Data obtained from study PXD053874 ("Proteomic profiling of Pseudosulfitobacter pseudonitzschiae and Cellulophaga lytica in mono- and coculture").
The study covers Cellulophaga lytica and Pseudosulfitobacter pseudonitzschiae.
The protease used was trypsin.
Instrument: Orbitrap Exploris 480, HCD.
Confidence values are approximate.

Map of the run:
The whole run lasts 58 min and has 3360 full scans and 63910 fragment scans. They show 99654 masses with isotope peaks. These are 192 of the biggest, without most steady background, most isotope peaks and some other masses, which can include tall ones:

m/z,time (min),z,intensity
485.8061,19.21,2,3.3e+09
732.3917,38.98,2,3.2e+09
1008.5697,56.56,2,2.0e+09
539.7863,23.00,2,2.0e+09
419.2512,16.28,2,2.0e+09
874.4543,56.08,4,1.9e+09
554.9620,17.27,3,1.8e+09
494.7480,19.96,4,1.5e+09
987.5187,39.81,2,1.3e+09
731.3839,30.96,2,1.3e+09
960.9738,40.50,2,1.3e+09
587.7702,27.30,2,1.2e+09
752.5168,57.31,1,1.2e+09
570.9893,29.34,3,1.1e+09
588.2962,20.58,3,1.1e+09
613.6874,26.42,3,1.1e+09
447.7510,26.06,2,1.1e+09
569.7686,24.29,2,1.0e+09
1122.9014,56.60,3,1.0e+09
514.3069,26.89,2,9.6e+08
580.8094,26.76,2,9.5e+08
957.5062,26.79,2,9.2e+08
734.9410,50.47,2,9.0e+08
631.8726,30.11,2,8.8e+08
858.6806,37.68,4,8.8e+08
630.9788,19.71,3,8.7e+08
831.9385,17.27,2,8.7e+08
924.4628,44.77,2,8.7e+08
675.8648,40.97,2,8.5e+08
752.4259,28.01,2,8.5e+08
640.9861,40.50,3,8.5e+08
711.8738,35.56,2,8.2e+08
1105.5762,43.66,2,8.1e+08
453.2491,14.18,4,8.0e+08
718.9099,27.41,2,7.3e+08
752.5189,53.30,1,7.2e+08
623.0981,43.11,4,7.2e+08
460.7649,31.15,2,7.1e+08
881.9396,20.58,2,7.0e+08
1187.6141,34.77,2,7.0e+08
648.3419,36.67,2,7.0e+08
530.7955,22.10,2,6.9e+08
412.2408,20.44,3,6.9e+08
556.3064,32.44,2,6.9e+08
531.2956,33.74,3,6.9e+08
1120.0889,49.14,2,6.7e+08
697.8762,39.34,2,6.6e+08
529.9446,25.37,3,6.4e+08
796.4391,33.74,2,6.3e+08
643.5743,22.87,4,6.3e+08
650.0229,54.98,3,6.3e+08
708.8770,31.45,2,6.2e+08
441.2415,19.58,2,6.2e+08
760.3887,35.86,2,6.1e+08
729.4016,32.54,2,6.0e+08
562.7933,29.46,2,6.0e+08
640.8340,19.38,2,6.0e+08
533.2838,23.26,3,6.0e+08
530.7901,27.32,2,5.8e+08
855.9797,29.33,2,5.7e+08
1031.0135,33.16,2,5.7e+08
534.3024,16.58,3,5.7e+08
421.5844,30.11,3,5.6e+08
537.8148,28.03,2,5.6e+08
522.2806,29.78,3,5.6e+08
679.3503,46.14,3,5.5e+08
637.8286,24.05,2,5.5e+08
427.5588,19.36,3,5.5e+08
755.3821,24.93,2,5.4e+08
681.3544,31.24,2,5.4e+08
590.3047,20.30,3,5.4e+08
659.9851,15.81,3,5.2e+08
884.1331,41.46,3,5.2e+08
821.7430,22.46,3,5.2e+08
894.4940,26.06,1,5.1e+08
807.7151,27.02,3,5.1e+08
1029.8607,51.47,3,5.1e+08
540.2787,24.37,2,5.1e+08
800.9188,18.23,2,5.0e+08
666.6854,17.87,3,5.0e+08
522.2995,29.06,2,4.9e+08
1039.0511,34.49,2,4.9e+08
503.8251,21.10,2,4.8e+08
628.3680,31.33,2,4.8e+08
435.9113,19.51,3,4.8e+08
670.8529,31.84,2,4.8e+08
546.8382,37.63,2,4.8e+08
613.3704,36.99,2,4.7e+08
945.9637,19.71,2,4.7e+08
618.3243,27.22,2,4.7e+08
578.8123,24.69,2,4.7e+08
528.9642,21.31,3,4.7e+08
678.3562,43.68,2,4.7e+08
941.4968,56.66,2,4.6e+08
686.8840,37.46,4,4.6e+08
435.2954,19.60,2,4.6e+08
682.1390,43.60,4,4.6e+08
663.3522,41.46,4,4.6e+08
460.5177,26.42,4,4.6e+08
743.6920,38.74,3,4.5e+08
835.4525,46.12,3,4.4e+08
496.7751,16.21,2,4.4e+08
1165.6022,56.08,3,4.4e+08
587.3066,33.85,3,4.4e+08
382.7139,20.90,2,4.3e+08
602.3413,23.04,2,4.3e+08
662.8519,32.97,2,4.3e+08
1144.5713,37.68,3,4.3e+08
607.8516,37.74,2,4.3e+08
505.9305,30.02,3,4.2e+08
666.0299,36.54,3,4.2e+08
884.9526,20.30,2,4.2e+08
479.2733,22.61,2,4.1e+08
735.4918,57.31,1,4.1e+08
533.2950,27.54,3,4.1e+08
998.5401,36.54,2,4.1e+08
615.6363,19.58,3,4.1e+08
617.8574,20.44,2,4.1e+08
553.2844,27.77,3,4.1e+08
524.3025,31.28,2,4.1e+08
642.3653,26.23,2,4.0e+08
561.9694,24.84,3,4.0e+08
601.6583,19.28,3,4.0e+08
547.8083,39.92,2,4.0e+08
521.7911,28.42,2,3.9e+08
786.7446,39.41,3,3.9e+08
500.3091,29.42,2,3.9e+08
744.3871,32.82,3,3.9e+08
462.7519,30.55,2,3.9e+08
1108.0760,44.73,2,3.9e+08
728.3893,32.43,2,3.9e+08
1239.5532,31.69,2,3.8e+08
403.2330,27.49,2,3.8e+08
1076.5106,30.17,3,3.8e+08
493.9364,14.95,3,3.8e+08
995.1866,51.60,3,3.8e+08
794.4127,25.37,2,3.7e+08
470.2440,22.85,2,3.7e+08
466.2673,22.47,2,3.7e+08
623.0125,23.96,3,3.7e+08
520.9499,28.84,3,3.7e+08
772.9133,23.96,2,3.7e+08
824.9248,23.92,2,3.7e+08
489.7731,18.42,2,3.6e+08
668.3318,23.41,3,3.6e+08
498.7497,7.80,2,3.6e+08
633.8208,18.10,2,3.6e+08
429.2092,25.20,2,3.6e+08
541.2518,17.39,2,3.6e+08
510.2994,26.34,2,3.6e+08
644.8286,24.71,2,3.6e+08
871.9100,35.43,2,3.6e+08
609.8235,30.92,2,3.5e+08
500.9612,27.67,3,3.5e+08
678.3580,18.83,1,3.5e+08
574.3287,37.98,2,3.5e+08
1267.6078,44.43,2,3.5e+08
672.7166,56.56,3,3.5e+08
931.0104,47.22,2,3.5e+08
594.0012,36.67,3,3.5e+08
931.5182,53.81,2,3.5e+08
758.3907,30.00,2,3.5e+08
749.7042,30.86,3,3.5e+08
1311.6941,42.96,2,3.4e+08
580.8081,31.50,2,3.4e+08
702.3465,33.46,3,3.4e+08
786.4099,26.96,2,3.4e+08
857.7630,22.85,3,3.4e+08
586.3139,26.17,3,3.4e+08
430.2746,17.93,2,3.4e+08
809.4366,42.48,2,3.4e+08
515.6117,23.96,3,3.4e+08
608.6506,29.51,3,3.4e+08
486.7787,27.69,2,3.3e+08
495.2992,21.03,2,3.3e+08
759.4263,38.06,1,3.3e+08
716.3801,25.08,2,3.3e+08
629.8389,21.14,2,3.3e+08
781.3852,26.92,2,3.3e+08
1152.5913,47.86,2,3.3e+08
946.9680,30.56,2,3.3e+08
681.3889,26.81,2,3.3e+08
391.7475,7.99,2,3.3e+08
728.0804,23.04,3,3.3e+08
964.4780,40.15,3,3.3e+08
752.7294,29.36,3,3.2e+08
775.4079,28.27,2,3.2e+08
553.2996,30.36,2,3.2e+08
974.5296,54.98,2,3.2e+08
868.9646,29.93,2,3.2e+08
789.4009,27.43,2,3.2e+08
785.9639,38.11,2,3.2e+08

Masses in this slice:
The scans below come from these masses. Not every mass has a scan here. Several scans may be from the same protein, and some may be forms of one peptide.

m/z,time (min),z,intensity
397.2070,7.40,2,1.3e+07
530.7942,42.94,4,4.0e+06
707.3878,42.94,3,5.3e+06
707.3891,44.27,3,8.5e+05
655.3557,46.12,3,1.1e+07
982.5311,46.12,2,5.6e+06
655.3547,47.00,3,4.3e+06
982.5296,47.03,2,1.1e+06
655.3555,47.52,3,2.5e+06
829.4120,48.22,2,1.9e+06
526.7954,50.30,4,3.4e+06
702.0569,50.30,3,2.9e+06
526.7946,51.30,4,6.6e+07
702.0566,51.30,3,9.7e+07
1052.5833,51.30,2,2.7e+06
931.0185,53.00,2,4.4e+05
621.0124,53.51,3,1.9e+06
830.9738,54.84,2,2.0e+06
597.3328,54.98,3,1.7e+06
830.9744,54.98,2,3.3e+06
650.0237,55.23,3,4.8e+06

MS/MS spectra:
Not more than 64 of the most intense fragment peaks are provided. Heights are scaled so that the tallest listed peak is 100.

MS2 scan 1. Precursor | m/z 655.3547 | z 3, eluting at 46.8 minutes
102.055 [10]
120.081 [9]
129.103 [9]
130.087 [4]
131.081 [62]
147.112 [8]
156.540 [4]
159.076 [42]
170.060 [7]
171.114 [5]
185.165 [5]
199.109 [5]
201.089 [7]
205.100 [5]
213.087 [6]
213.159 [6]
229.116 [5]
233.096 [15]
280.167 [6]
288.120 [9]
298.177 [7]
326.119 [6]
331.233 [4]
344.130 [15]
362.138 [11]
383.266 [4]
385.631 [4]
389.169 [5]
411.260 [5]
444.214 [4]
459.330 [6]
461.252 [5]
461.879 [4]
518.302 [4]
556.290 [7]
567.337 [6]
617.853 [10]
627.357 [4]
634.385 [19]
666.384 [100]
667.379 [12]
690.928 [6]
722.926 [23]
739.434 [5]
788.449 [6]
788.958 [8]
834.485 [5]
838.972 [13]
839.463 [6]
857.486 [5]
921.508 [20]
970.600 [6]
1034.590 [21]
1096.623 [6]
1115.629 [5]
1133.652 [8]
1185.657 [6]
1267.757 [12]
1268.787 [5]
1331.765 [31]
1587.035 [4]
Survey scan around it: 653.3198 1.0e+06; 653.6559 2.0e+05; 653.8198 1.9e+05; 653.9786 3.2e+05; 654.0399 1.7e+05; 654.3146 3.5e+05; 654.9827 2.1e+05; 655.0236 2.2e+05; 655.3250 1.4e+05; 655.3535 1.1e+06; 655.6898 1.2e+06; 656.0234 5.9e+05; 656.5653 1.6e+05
Proposed sequence: SAETMLPTVISM(+15.99)LDKLAK
Estimated probability: 99%
Also possible: n/a
Source protein: Small ribosomal subunit protein bS20 (rpsT, F0RGD7)
Peak annotations: 102.055 E immonium, 129.103 y1-H2O, 130.087 y1-NH3, 131.081 a2, 147.112 y1, 159.076 b2, 171.114 int. PT-CO, 185.165 int. VI-CO, 199.109 int. PT, 201.089 int. AE, 205.100 int. TM-CO, 213.159 int. VI, 229.116 int. LD, 233.096 int. TM, 280.167 int. PTV-H2O, 288.120 b3, 298.177 int. PTV, 331.233 y3, 344.130 int. ETM-H2O, 362.138 int. ETM, 389.169 b4, 411.260 int. LPTV, 459.330 y4, 461.252 y8²⁺, 567.337 y10²⁺, 617.853 y11²⁺, 634.385 y12-CH4SO²⁺, 666.384 y12²⁺, 690.928 y13-CH4SO²⁺, 722.926 y13²⁺, 788.449 y14²⁺, 834.485 y7, 838.972 y15²⁺, 921.508 y8, 970.600 y9-CH4SO, 1034.590 y9, 1115.629 y10-H2O, 1133.652 y10, 1267.757 y12-CH4SO, 1331.765 y12

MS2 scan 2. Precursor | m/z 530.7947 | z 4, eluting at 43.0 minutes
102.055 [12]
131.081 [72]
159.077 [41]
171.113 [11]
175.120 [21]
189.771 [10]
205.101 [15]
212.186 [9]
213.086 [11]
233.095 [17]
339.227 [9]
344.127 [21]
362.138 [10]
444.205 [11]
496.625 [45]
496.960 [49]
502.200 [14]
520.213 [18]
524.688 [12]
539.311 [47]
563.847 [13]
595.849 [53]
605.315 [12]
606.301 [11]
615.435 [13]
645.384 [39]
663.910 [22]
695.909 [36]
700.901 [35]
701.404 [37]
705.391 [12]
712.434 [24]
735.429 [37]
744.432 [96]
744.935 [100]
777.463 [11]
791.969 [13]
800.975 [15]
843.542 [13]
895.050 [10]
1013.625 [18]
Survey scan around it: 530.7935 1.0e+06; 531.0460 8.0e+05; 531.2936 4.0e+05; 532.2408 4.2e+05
Relative to scan 1, the neutral mass is about 156.11 Da heavier. Shared peaks include that scan's b2. Moved by the same mass, divided by the ion's charge: scan 1's y4 to 615.435 (y5 here), y8²⁺ to 539.311 (y9²⁺ here), y10²⁺ to 645.384 (y11²⁺ here), y11²⁺ to 695.909 (y12²⁺ here), y12²⁺ to 744.432 (y13²⁺ here).
Proposed sequence: SAETMLPTVISM(+15.99)LDKLAKR
Estimated probability: 99%
Also possible: n/a
Source protein: Small ribosomal subunit protein bS20 (rpsT, F0RGD7)
Peak annotations: 102.055 E immonium, 131.081 a2, 159.077 b2, 175.120 y1, 205.101 int. TM-CO, 233.095 int. TM, 344.127 int. ETM-H2O, 362.138 int. ETM, 496.625 y13³⁺, 496.960 y13³⁺ iso1, 502.200 b5-H2O, 520.213 b5, 539.311 y9²⁺, 595.849 y10²⁺, 615.435 y5, 645.384 y11²⁺, 663.910 y12-CH4SO²⁺, 695.909 y12²⁺, 712.434 y6-H2O, 735.429 y13-H2O²⁺, 744.432 y13²⁺, 744.935 y13²⁺ iso1, 791.969 y14-H2O²⁺, 800.975 y14²⁺, 843.542 y7

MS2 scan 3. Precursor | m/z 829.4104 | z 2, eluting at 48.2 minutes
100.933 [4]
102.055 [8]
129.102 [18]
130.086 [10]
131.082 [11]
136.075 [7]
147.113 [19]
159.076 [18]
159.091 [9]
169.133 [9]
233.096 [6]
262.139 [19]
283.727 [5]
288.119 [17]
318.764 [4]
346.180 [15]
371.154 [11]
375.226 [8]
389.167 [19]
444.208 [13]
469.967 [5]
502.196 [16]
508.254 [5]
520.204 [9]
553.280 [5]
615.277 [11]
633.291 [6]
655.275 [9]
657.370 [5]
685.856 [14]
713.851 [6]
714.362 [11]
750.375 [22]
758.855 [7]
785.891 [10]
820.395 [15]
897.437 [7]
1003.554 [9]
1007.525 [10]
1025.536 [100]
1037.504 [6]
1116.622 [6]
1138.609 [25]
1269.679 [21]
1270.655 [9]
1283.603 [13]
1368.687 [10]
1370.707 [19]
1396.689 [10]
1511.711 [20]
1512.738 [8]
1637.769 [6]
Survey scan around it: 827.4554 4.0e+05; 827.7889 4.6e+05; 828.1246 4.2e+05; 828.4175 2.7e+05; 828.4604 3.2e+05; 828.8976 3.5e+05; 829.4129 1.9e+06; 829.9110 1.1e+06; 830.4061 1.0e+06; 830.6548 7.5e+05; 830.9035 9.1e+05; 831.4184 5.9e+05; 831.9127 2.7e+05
Proposed sequence: unknown

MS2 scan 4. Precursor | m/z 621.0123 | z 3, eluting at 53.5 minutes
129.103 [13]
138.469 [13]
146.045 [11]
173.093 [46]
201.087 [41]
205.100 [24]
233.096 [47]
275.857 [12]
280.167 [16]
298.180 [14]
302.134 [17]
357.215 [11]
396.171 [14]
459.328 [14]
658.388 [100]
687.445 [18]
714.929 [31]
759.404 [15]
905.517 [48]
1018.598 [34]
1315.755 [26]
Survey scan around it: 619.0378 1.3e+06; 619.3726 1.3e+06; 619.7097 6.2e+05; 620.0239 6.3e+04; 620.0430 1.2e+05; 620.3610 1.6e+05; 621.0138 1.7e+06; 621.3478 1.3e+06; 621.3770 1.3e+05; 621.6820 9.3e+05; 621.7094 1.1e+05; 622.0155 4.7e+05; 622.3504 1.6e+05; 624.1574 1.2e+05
Proposed sequence: AETMLPTVISMLDKLAK
Estimated probability: 99%
Also possible: n/a
Source protein: Small ribosomal subunit protein bS20 (rpsT, F0RGD7)
Peak annotations: 129.103 y1-H2O, 173.093 a2, 201.087 b2, 205.100 int. TM-CO, 233.096 int. TM, 302.134 b3, 357.215 int. LDK, 459.328 y4, 658.388 y12²⁺, 687.445 y6, 714.929 y13²⁺, 905.517 y8, 1018.598 y9, 1315.755 y12

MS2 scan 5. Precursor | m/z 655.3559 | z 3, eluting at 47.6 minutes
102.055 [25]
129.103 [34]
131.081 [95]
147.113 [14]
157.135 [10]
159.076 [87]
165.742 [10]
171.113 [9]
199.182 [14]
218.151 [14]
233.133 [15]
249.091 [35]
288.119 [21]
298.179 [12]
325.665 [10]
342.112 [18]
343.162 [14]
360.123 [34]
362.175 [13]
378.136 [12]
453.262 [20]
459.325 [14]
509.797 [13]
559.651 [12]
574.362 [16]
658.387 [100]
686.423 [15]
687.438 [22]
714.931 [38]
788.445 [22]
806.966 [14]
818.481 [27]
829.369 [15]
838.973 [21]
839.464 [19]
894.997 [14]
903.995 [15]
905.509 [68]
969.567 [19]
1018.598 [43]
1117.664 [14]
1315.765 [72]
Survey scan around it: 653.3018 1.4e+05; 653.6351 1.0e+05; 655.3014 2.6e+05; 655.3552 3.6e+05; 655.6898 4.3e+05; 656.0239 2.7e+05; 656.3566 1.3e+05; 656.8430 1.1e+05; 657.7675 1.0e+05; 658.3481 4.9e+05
The same precursor as scan 1. A modification may sit on another residue here, which would move the fragments between the two sites. Shared peaks include that scan's b2, b3, y1, y4, y14²⁺ and y15²⁺.
Proposed sequence: SAETM(+15.99)LPTVISMLDKLAK
Estimated probability: 99%
Also possible: n/a
Source protein: Small ribosomal subunit protein bS20 (rpsT, F0RGD7)
Peak annotations: 102.055 E immonium, 129.103 y1-H2O, 131.081 a2, 147.113 y1, 159.076 b2, 218.151 y2, 249.091 int. TM(+15.99), 288.119 b3, 298.179 int. PTV, 360.123 int. ETM(+15.99)-H2O, 362.175 int. TM(+15.99)L, 378.136 int. ETM(+15.99), 453.262 y8²⁺, 459.325 y4, 509.797 y9²⁺, 559.651 y15³⁺, 574.362 y5, 658.387 y12²⁺, 687.438 y6, 714.931 y13²⁺, 788.445 y14²⁺, 806.966 y15-CH4SO²⁺, 818.481 y7, 829.369 b8-H2O, 838.973 y15²⁺, 905.509 y8, 1018.598 y9, 1117.664 y10, 1315.765 y12

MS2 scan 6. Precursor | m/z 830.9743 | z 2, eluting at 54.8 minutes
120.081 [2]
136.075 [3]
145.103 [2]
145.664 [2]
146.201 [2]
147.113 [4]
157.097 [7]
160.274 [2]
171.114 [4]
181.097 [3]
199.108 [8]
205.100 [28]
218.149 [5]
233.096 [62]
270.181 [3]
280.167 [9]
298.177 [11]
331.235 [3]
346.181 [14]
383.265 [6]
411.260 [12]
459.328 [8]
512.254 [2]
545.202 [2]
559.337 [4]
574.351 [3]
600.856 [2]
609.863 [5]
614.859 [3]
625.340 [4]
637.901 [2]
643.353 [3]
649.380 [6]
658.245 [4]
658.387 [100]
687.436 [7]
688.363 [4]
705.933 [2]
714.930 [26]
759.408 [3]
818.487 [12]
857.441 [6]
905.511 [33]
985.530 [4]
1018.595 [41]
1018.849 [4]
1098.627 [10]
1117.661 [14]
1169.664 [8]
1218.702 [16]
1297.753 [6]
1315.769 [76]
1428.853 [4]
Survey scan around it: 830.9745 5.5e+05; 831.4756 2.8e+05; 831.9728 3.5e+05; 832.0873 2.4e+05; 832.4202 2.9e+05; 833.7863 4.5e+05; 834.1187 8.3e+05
Against scan 4, the neutral mass is about 200.08 Da lighter. The peaks in common include scan 4's y4, y6, y8, y9, y12, y12²⁺ and y13²⁺.
Proposed sequence: TMLPTVISMLDKLAK
Estimated probability: 99%
Also possible: n/a
Source protein: Small ribosomal subunit protein bS20 (rpsT, F0RGD7)
Peak annotations: 147.113 y1, 171.114 int. PT-CO, 181.097 int. PT-H2O, 199.108 int. PT, 205.100 a2, 218.149 y2, 233.096 b2, 280.167 int. PTV-H2O, 298.177 int. PTV, 331.235 y3, 346.181 b3, 411.260 int. LPTV, 459.328 y4, 559.337 y10²⁺, 574.351 y5, 600.856 y11-H2O²⁺, 609.863 y11²⁺, 625.340 b6-H2O, 643.353 b6, 649.380 y12-H2O²⁺, 658.387 y12²⁺, 687.436 y6, 705.933 y13-H2O²⁺, 714.930 y13²⁺, 818.487 y7, 905.511 y8, 1018.595 y9, 1117.661 y10, 1218.702 y11, 1297.753 y12-H2O, 1315.769 y12, 1428.853 y13

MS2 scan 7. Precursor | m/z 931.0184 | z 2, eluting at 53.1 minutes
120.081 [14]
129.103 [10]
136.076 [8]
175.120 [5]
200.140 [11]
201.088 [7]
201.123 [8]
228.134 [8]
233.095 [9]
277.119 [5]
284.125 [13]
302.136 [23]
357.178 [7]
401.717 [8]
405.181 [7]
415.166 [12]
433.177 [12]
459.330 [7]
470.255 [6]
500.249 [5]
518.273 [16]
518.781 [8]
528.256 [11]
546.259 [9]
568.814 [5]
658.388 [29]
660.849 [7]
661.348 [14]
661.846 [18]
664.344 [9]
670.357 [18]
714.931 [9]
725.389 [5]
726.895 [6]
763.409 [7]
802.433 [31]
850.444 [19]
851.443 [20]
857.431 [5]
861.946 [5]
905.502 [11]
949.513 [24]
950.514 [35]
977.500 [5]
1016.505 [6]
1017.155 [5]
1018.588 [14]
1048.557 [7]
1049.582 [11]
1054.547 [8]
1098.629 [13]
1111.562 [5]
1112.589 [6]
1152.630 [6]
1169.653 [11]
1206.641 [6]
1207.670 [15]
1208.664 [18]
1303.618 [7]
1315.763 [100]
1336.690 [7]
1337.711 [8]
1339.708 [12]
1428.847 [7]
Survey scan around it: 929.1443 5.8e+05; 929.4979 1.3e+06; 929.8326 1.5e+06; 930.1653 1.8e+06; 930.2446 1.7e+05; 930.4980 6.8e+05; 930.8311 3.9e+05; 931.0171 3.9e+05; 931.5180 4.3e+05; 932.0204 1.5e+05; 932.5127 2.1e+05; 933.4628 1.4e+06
The same neutral mass as scan 4, in a different charge state and at about the same time. Recurring here: that scan's b2, b3, y4, y8, y9, y12, y12²⁺ and y13²⁺.
Proposed sequence: AETMLPTVISMLDKLAK
Estimated probability: 90%
Also possible: n/a
Source protein: Small ribosomal subunit protein bS20 (rpsT, F0RGD7)
Peak annotations: 129.103 y1-H2O, 200.140 y2-H2O, 201.088 b2, 201.123 y2-NH3, 284.125 b3-H2O, 302.136 b3, 405.181 a4, 415.166 b4-H2O, 433.177 b4, 459.330 y4, 528.256 b5-H2O, 546.259 b5, 658.388 y12²⁺, 714.931 y13²⁺, 905.502 y8, 1018.588 y9, 1315.763 y12, 1428.847 y13

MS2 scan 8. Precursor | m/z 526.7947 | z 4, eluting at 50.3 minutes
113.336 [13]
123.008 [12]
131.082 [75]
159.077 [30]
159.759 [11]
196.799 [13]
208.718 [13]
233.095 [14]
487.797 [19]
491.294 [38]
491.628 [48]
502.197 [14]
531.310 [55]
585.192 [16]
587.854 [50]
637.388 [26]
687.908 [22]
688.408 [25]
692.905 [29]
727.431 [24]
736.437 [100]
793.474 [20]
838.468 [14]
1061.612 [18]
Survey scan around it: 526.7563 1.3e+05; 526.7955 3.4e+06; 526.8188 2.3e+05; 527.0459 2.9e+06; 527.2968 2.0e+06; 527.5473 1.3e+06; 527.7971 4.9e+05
Against scan 2, the neutral mass is about 16.00 Da lighter. Recurring here: that scan's b2. Shifted by that mass, divided by the ion's charge: that scan's y9²⁺ to 531.310, y10²⁺ to 587.854, y11²⁺ to 637.388, y12²⁺ to 687.908, y13²⁺ to 736.437.
Proposed sequence: SAETMLPTVISMLDKLAKR
Estimated probability: 90%
Also possible: n/a
Source protein: Small ribosomal subunit protein bS20 (rpsT, F0RGD7)
Peak annotations: 131.082 a2, 159.077 b2, 233.095 int. TM, 487.797 y8²⁺, 491.294 y13³⁺, 491.628 y13³⁺ iso1, 502.197 b5-H2O, 531.310 y9²⁺, 587.854 y10²⁺, 637.388 y11²⁺, 687.908 y12²⁺, 688.408 y12²⁺ iso1, 727.431 y13-H2O²⁺, 736.437 y13²⁺, 1061.612 y9

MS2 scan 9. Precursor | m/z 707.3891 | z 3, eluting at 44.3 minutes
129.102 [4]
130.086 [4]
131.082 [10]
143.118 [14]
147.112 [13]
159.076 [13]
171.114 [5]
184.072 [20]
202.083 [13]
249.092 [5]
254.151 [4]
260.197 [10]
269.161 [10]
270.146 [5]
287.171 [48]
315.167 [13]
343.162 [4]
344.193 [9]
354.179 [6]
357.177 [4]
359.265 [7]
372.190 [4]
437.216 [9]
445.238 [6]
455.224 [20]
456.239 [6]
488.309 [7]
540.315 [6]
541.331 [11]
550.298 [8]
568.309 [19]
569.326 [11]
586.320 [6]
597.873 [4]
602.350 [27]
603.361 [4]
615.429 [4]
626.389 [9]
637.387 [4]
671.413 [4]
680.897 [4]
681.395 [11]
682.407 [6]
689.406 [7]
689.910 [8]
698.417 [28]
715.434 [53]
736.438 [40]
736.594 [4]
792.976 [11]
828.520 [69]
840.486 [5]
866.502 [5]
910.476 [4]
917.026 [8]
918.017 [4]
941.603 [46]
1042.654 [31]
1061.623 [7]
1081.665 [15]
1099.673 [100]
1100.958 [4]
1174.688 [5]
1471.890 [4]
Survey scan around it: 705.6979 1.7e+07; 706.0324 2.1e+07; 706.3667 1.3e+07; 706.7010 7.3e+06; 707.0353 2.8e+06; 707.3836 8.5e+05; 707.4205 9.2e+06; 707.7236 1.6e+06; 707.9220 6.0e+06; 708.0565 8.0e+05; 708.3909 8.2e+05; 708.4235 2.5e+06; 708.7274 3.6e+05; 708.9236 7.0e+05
Relative to scan 8, this peptide measures about 16.00 Da heavier. Shared peaks include scan 8's b2, y9, y11²⁺ and y13²⁺.
Proposed sequence: SAETM(+15.99)LPTVISMLDKLAKR
Estimated probability: 90%
Also possible: n/a
Source protein: Small ribosomal subunit protein bS20 (rpsT, F0RGD7)
Peak annotations: 131.082 a2, 159.076 b2, 615.429 y5, 637.387 y11²⁺, 736.438 y13²⁺, 792.976 y14²⁺, 866.502 y15²⁺, 917.026 y16²⁺, 1061.623 y9, 1174.688 y10, 1471.890 y13
Probable second peptide in the scan: GSGIGTLLLNEVIK, charge 2, m/z 707.42; its peaks: 147.112 y1, 202.083 b3, 260.197 y2, 315.167 b4, 359.265 y3, 372.190 b5, 488.309 y4, 586.320 b7, 602.350 y5, 715.434 y6, 828.520 y7, 941.603 y8, 1042.654 y9, 1099.673 y10

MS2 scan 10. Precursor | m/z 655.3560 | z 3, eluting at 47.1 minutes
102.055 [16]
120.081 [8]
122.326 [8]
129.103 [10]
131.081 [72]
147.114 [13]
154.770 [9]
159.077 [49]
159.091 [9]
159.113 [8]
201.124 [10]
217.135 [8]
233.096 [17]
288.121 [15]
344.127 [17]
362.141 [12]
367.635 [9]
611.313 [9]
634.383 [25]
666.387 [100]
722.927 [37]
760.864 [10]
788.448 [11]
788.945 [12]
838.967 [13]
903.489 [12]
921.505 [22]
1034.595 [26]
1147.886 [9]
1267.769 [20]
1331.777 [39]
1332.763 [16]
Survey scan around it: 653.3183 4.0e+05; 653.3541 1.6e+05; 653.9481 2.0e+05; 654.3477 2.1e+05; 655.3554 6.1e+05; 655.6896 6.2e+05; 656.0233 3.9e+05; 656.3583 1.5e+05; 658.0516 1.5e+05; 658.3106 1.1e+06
Same precursor as scan 5. A modification may sit on another residue here, which would move the fragments between the two sites. Shared peaks include scan 5's b2, b3, y1, y14²⁺ and y15²⁺.
Proposed sequence: SAETMLPTVISM(+15.99)LDKLAK
Estimated probability: 90%
Also possible: n/a
Source protein: Small ribosomal subunit protein bS20 (rpsT, F0RGD7)
Peak annotations: 102.055 E immonium, 129.103 y1-H2O, 131.081 a2, 147.114 y1, 159.077 b2, 201.124 y2-NH3, 233.096 int. TM, 288.121 b3, 344.127 int. ETM-H2O, 362.141 int. ETM, 634.383 y12-CH4SO²⁺, 666.387 y12²⁺, 722.927 y13²⁺, 788.448 y14²⁺, 788.945 y14²⁺ iso1, 838.967 y15²⁺, 903.489 y16²⁺, 921.505 y8, 1034.595 y9, 1267.769 y12-CH4SO, 1331.777 y12

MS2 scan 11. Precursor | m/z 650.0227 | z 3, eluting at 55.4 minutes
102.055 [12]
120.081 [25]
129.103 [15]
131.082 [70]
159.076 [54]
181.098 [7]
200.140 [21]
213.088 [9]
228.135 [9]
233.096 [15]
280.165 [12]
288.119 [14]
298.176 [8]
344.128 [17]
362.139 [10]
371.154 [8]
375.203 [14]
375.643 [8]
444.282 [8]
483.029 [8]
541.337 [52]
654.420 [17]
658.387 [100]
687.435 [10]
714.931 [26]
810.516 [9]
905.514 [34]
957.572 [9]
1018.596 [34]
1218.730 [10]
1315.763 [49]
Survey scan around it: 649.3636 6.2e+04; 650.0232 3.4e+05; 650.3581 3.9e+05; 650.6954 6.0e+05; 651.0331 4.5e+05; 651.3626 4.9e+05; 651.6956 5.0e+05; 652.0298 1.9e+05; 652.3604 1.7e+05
Relative to scan 1, this peptide measures about 16.00 Da lighter. Shared peaks include scan 1's b2 and b3. Moved by the same mass, divided by the ion's charge: that scan's y8 to 905.514, y9 to 1018.596, y12 to 1315.763, y12²⁺ to 658.387, y13²⁺ to 714.931.
Proposed sequence: SAETMLPTVISMLDKLAK
Estimated probability: 90%
Also possible: n/a
Source protein: Small ribosomal subunit protein bS20 (rpsT, F0RGD7)
Peak annotations: 102.055 E immonium, 129.103 y1-H2O, 131.082 a2, 159.076 b2, 200.140 y2-H2O, 233.096 int. TM, 280.165 int. PTV-H2O, 288.119 b3, 298.176 int. PTV, 344.128 int. ETM-H2O, 362.139 int. ETM, 371.154 b4-H2O, 658.387 y12²⁺, 687.435 y6, 714.931 y13²⁺, 905.514 y8, 1018.596 y9, 1315.763 y12

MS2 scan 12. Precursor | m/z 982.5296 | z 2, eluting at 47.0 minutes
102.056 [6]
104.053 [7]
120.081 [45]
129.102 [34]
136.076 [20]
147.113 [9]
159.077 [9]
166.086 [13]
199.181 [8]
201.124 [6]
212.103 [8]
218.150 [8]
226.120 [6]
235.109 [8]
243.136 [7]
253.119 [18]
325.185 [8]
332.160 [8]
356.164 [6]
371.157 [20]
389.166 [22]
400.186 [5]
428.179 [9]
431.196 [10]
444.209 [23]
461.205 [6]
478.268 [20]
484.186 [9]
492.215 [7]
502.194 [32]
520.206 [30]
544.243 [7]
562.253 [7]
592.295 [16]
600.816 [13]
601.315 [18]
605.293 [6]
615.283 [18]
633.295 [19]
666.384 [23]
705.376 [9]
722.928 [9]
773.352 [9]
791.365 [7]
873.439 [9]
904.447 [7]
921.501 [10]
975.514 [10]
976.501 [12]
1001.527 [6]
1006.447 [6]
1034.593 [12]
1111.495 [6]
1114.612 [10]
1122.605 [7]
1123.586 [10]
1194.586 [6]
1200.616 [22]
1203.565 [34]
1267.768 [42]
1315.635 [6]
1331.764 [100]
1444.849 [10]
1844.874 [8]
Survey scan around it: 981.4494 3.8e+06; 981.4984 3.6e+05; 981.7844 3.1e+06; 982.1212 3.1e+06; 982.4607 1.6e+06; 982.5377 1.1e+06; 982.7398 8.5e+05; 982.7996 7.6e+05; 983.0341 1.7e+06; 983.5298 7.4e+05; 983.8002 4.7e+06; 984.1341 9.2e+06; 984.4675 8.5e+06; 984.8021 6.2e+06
Same neutral mass as scan 5, at another charge. A modification may sit on another residue here, which would move the fragments between the two sites. Recurring here: scan 5's b2, y1 and y2.
Proposed sequence: SAETMLPTVISM(+15.99)LDKLAK
Estimated probability: 90%
Also possible: n/a
Source protein: Small ribosomal subunit protein bS20 (rpsT, F0RGD7)
Peak annotations: 102.056 E immonium, 104.053 M immonium, 129.102 y1-H2O, 147.113 y1, 159.077 b2, 201.124 y2-NH3, 218.150 y2, 371.157 b4-H2O, 389.166 b4, 492.215 a5, 502.194 b5-H2O, 520.206 b5, 605.293 a6, 615.283 b6-H2O, 633.295 b6, 666.384 y12²⁺, 722.928 y13²⁺, 921.501 y8, 1034.593 y9, 1267.768 y12-CH4SO, 1331.764 y12, 1444.849 y13

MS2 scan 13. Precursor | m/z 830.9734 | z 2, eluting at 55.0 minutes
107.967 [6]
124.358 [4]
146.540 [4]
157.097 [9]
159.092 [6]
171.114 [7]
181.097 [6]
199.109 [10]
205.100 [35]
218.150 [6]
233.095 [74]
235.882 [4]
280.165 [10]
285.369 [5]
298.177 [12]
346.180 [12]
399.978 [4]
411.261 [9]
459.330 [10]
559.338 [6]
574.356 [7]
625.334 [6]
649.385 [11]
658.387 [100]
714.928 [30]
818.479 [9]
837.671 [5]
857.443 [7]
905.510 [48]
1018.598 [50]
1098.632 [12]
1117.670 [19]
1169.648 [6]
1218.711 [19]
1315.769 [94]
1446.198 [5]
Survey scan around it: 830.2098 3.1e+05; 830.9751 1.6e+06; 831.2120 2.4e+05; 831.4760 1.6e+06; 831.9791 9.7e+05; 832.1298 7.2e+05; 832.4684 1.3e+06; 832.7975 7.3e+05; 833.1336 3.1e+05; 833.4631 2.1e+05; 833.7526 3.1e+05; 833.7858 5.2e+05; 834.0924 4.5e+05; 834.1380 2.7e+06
The same precursor as scan 6 and at about the same time. The peaks in common include that scan's y8, y9, y10, y10²⁺, y11, y12, y12²⁺ and y13²⁺.
Proposed sequence: TMLPTVISMLDKLAK
Estimated probability: 99%
Also possible: n/a
Source protein: Small ribosomal subunit protein bS20 (rpsT, F0RGD7)
Peak annotations: 171.114 int. PT-CO, 181.097 int. PT-H2O, 199.109 int. PT, 205.100 a2, 218.150 y2, 233.095 b2, 280.165 int. PTV-H2O, 298.177 int. PTV, 346.180 b3, 411.261 int. LPTV, 459.330 y4, 559.338 y10²⁺, 574.356 y5, 625.334 b6-H2O, 649.385 y12-H2O²⁺, 658.387 y12²⁺, 714.928 y13²⁺, 818.479 y7, 905.510 y8, 1018.598 y9, 1117.670 y10, 1218.711 y11, 1315.769 y12

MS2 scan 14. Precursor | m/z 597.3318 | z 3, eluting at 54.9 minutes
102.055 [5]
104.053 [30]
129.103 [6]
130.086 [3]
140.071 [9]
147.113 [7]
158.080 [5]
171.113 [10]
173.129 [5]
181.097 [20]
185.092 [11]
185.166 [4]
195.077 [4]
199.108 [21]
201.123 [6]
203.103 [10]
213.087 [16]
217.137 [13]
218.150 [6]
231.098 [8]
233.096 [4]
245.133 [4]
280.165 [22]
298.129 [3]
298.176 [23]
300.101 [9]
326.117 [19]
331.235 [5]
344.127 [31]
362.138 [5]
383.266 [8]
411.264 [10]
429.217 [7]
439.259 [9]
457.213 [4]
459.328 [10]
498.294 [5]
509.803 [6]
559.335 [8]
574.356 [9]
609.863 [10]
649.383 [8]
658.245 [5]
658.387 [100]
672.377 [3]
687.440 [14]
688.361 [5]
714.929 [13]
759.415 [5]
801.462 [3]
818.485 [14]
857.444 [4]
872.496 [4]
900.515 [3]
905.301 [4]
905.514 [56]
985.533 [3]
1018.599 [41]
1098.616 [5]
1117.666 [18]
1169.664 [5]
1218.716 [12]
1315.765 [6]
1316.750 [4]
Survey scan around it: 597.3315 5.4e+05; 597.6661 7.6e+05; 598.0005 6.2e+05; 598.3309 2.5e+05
Compared with scan 4, the neutral mass is about 71.04 Da lighter. Recurring here: that scan's y4, y6, y8, y9, y12, y12²⁺ and y13²⁺. Moved by the same mass: that scan's b3 to 231.098 (b2 here).
Proposed sequence: ETMLPTVISMLDKLAK
Estimated probability: 99%
Also possible: n/a
Source protein: Small ribosomal subunit protein bS20 (rpsT, F0RGD7)
Peak annotations: 102.055 a1, 104.053 M immonium, 129.103 y1-H2O, 130.086 y1-NH3, 147.113 y1, 171.113 int. PT-CO, 181.097 int. PT-H2O, 199.108 int. PT, 201.123 y2-NH3, 203.103 a2, 213.087 b2-H2O, 217.137 int. ML-CO, 218.150 y2, 231.098 b2, 233.096 int. TM, 245.133 int. ML, 280.165 int. PTV-H2O, 298.176 int. PTV, 331.235 y3, 344.127 b3-H2O, 362.138 b3, 411.264 int. LPTV, 457.213 b4-H2O, 459.328 y4, 498.294 int. PTVIS, 509.803 y9²⁺, 559.335 y10²⁺, 574.356 y5, 609.863 y11²⁺, 649.383 y12-H2O²⁺, 658.387 y12²⁺, 687.440 y6, 714.929 y13²⁺, 818.485 y7, 905.514 y8, 1018.599 y9, 1117.666 y10, 1218.716 y11, 1315.765 y12

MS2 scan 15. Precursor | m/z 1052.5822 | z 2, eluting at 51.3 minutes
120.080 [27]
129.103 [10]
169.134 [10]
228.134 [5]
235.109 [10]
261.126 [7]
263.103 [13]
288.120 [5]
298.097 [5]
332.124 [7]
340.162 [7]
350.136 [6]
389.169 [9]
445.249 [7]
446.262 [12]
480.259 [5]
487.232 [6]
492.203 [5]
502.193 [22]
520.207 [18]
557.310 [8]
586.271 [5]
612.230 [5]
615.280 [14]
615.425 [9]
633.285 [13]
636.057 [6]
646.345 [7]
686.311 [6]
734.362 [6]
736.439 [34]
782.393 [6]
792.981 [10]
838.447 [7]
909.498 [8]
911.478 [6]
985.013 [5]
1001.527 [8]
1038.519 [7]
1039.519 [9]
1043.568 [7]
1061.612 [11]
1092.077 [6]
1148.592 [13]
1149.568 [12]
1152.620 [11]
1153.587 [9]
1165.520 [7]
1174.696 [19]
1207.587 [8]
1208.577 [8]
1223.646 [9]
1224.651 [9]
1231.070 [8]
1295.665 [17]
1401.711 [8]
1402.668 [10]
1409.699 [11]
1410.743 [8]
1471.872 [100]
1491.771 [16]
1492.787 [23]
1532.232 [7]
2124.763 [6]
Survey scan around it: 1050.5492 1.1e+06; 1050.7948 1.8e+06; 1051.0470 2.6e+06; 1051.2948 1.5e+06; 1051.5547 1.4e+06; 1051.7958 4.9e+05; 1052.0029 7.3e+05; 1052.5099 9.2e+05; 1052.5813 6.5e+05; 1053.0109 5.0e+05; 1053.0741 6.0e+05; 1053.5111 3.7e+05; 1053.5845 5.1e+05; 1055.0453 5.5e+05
Relative to scan 9, the neutral mass is about 16.00 Da lighter. Recurring here: that scan's y5, y9, y10, y13, y13²⁺ and y14²⁺.
Proposed sequence: SAETMLPTVISMLDKLAKR
Estimated probability: 90%
Also possible: n/a
Source protein: Small ribosomal subunit protein bS20 (rpsT, F0RGD7)
Peak annotations: 288.120 b3, 389.169 b4, 445.249 int. ISML, 502.193 b5-H2O, 520.207 b5, 615.280 b6-H2O, 615.425 y5, 633.285 b6, 736.439 y13²⁺, 792.981 y14²⁺, 1043.568 parent-H2O²⁺, 1061.612 y9, 1174.696 y10, 1471.872 y13

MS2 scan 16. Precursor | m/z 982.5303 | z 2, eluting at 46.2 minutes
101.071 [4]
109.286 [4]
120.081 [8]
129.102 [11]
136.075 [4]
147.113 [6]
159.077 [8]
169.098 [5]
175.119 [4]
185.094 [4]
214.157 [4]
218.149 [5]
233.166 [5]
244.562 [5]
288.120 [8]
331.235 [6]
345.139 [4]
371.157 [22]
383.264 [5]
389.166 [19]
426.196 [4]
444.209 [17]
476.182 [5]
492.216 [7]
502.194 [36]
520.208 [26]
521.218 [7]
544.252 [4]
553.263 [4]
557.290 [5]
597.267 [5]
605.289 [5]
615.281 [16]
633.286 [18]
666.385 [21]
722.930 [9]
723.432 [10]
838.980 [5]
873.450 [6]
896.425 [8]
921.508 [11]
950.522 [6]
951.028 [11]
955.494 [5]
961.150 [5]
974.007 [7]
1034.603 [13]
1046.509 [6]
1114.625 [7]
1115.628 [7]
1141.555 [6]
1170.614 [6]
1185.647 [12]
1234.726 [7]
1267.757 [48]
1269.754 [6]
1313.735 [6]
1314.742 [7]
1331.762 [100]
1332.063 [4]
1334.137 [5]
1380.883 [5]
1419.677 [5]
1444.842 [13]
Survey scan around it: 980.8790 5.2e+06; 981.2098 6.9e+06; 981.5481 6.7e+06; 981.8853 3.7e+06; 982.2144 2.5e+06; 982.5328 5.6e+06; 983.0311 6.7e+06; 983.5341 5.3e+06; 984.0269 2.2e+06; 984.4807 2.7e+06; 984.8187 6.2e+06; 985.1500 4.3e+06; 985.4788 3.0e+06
Same neutral mass as scan 10, in a different charge state. The peaks in common include that scan's b3, y1, y8, y9, y12, y12²⁺, y13²⁺ and y15²⁺.
Proposed sequence: SAETMLPTVISM(+15.99)LDKLAK
Estimated probability: 99%
Also possible: n/a
Source protein: Small ribosomal subunit protein bS20 (rpsT, F0RGD7)
Peak annotations: 129.102 y1-H2O, 147.113 y1, 159.077 b2, 218.149 y2, 288.120 b3, 331.235 y3, 371.157 b4-H2O, 389.166 b4, 492.216 a5, 502.194 b5-H2O, 520.208 b5, 615.281 b6-H2O, 633.286 b6, 666.385 y12²⁺, 722.930 y13²⁺, 723.432 y13²⁺ iso1, 838.980 y15²⁺, 921.508 y8, 950.522 parent-CH4SO²⁺, 951.028 parent-CH4SO²⁺ iso1, 974.007 parent-NH3²⁺, 1034.603 y9, 1234.726 y11, 1267.757 y12-CH4SO, 1313.735 y12-H2O, 1314.742 y12-NH3, 1331.762 y12, 1444.842 y13

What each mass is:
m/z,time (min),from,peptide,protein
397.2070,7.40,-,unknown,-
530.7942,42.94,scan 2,SAETMLPTVISM(+15.99)LDKLAKR,rpsT
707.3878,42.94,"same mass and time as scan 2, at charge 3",SAETMLPTVISM(+15.99)LDKLAKR,rpsT
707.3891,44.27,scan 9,SAETM(+15.99)LPTVISMLDKLAKR,rpsT
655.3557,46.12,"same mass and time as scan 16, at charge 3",SAETMLPTVISM(+15.99)LDKLAK,rpsT
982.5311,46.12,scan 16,SAETMLPTVISM(+15.99)LDKLAK,rpsT
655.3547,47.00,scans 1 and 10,SAETMLPTVISM(+15.99)LDKLAK,rpsT
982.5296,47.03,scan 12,SAETMLPTVISM(+15.99)LDKLAK,rpsT
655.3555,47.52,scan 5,SAETM(+15.99)LPTVISMLDKLAK,rpsT
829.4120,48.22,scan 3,unknown,-
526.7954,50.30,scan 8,SAETMLPTVISMLDKLAKR,rpsT
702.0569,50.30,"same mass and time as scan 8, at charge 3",SAETMLPTVISMLDKLAKR,rpsT
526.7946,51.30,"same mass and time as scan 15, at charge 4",SAETMLPTVISMLDKLAKR,rpsT
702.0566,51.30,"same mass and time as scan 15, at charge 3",SAETMLPTVISMLDKLAKR,rpsT
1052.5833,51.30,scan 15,SAETMLPTVISMLDKLAKR,rpsT
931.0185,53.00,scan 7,AETMLPTVISMLDKLAK,rpsT
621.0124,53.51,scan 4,AETMLPTVISMLDKLAK,rpsT
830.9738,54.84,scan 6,TMLPTVISMLDKLAK,rpsT
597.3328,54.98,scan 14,ETMLPTVISMLDKLAK,rpsT
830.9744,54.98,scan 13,TMLPTVISMLDKLAK,rpsT
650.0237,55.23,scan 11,SAETMLPTVISMLDKLAK,rpsT

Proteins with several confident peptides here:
- Scans 1, 2, 4, 5, 6, 7, 8, 9, 10, 11, 12, 13, 14, 15 and 16: 5 peptides of Small ribosomal subunit protein bS20 (rpsT, F0RGD7). These scans cover residues 43-61 of its 83 residues.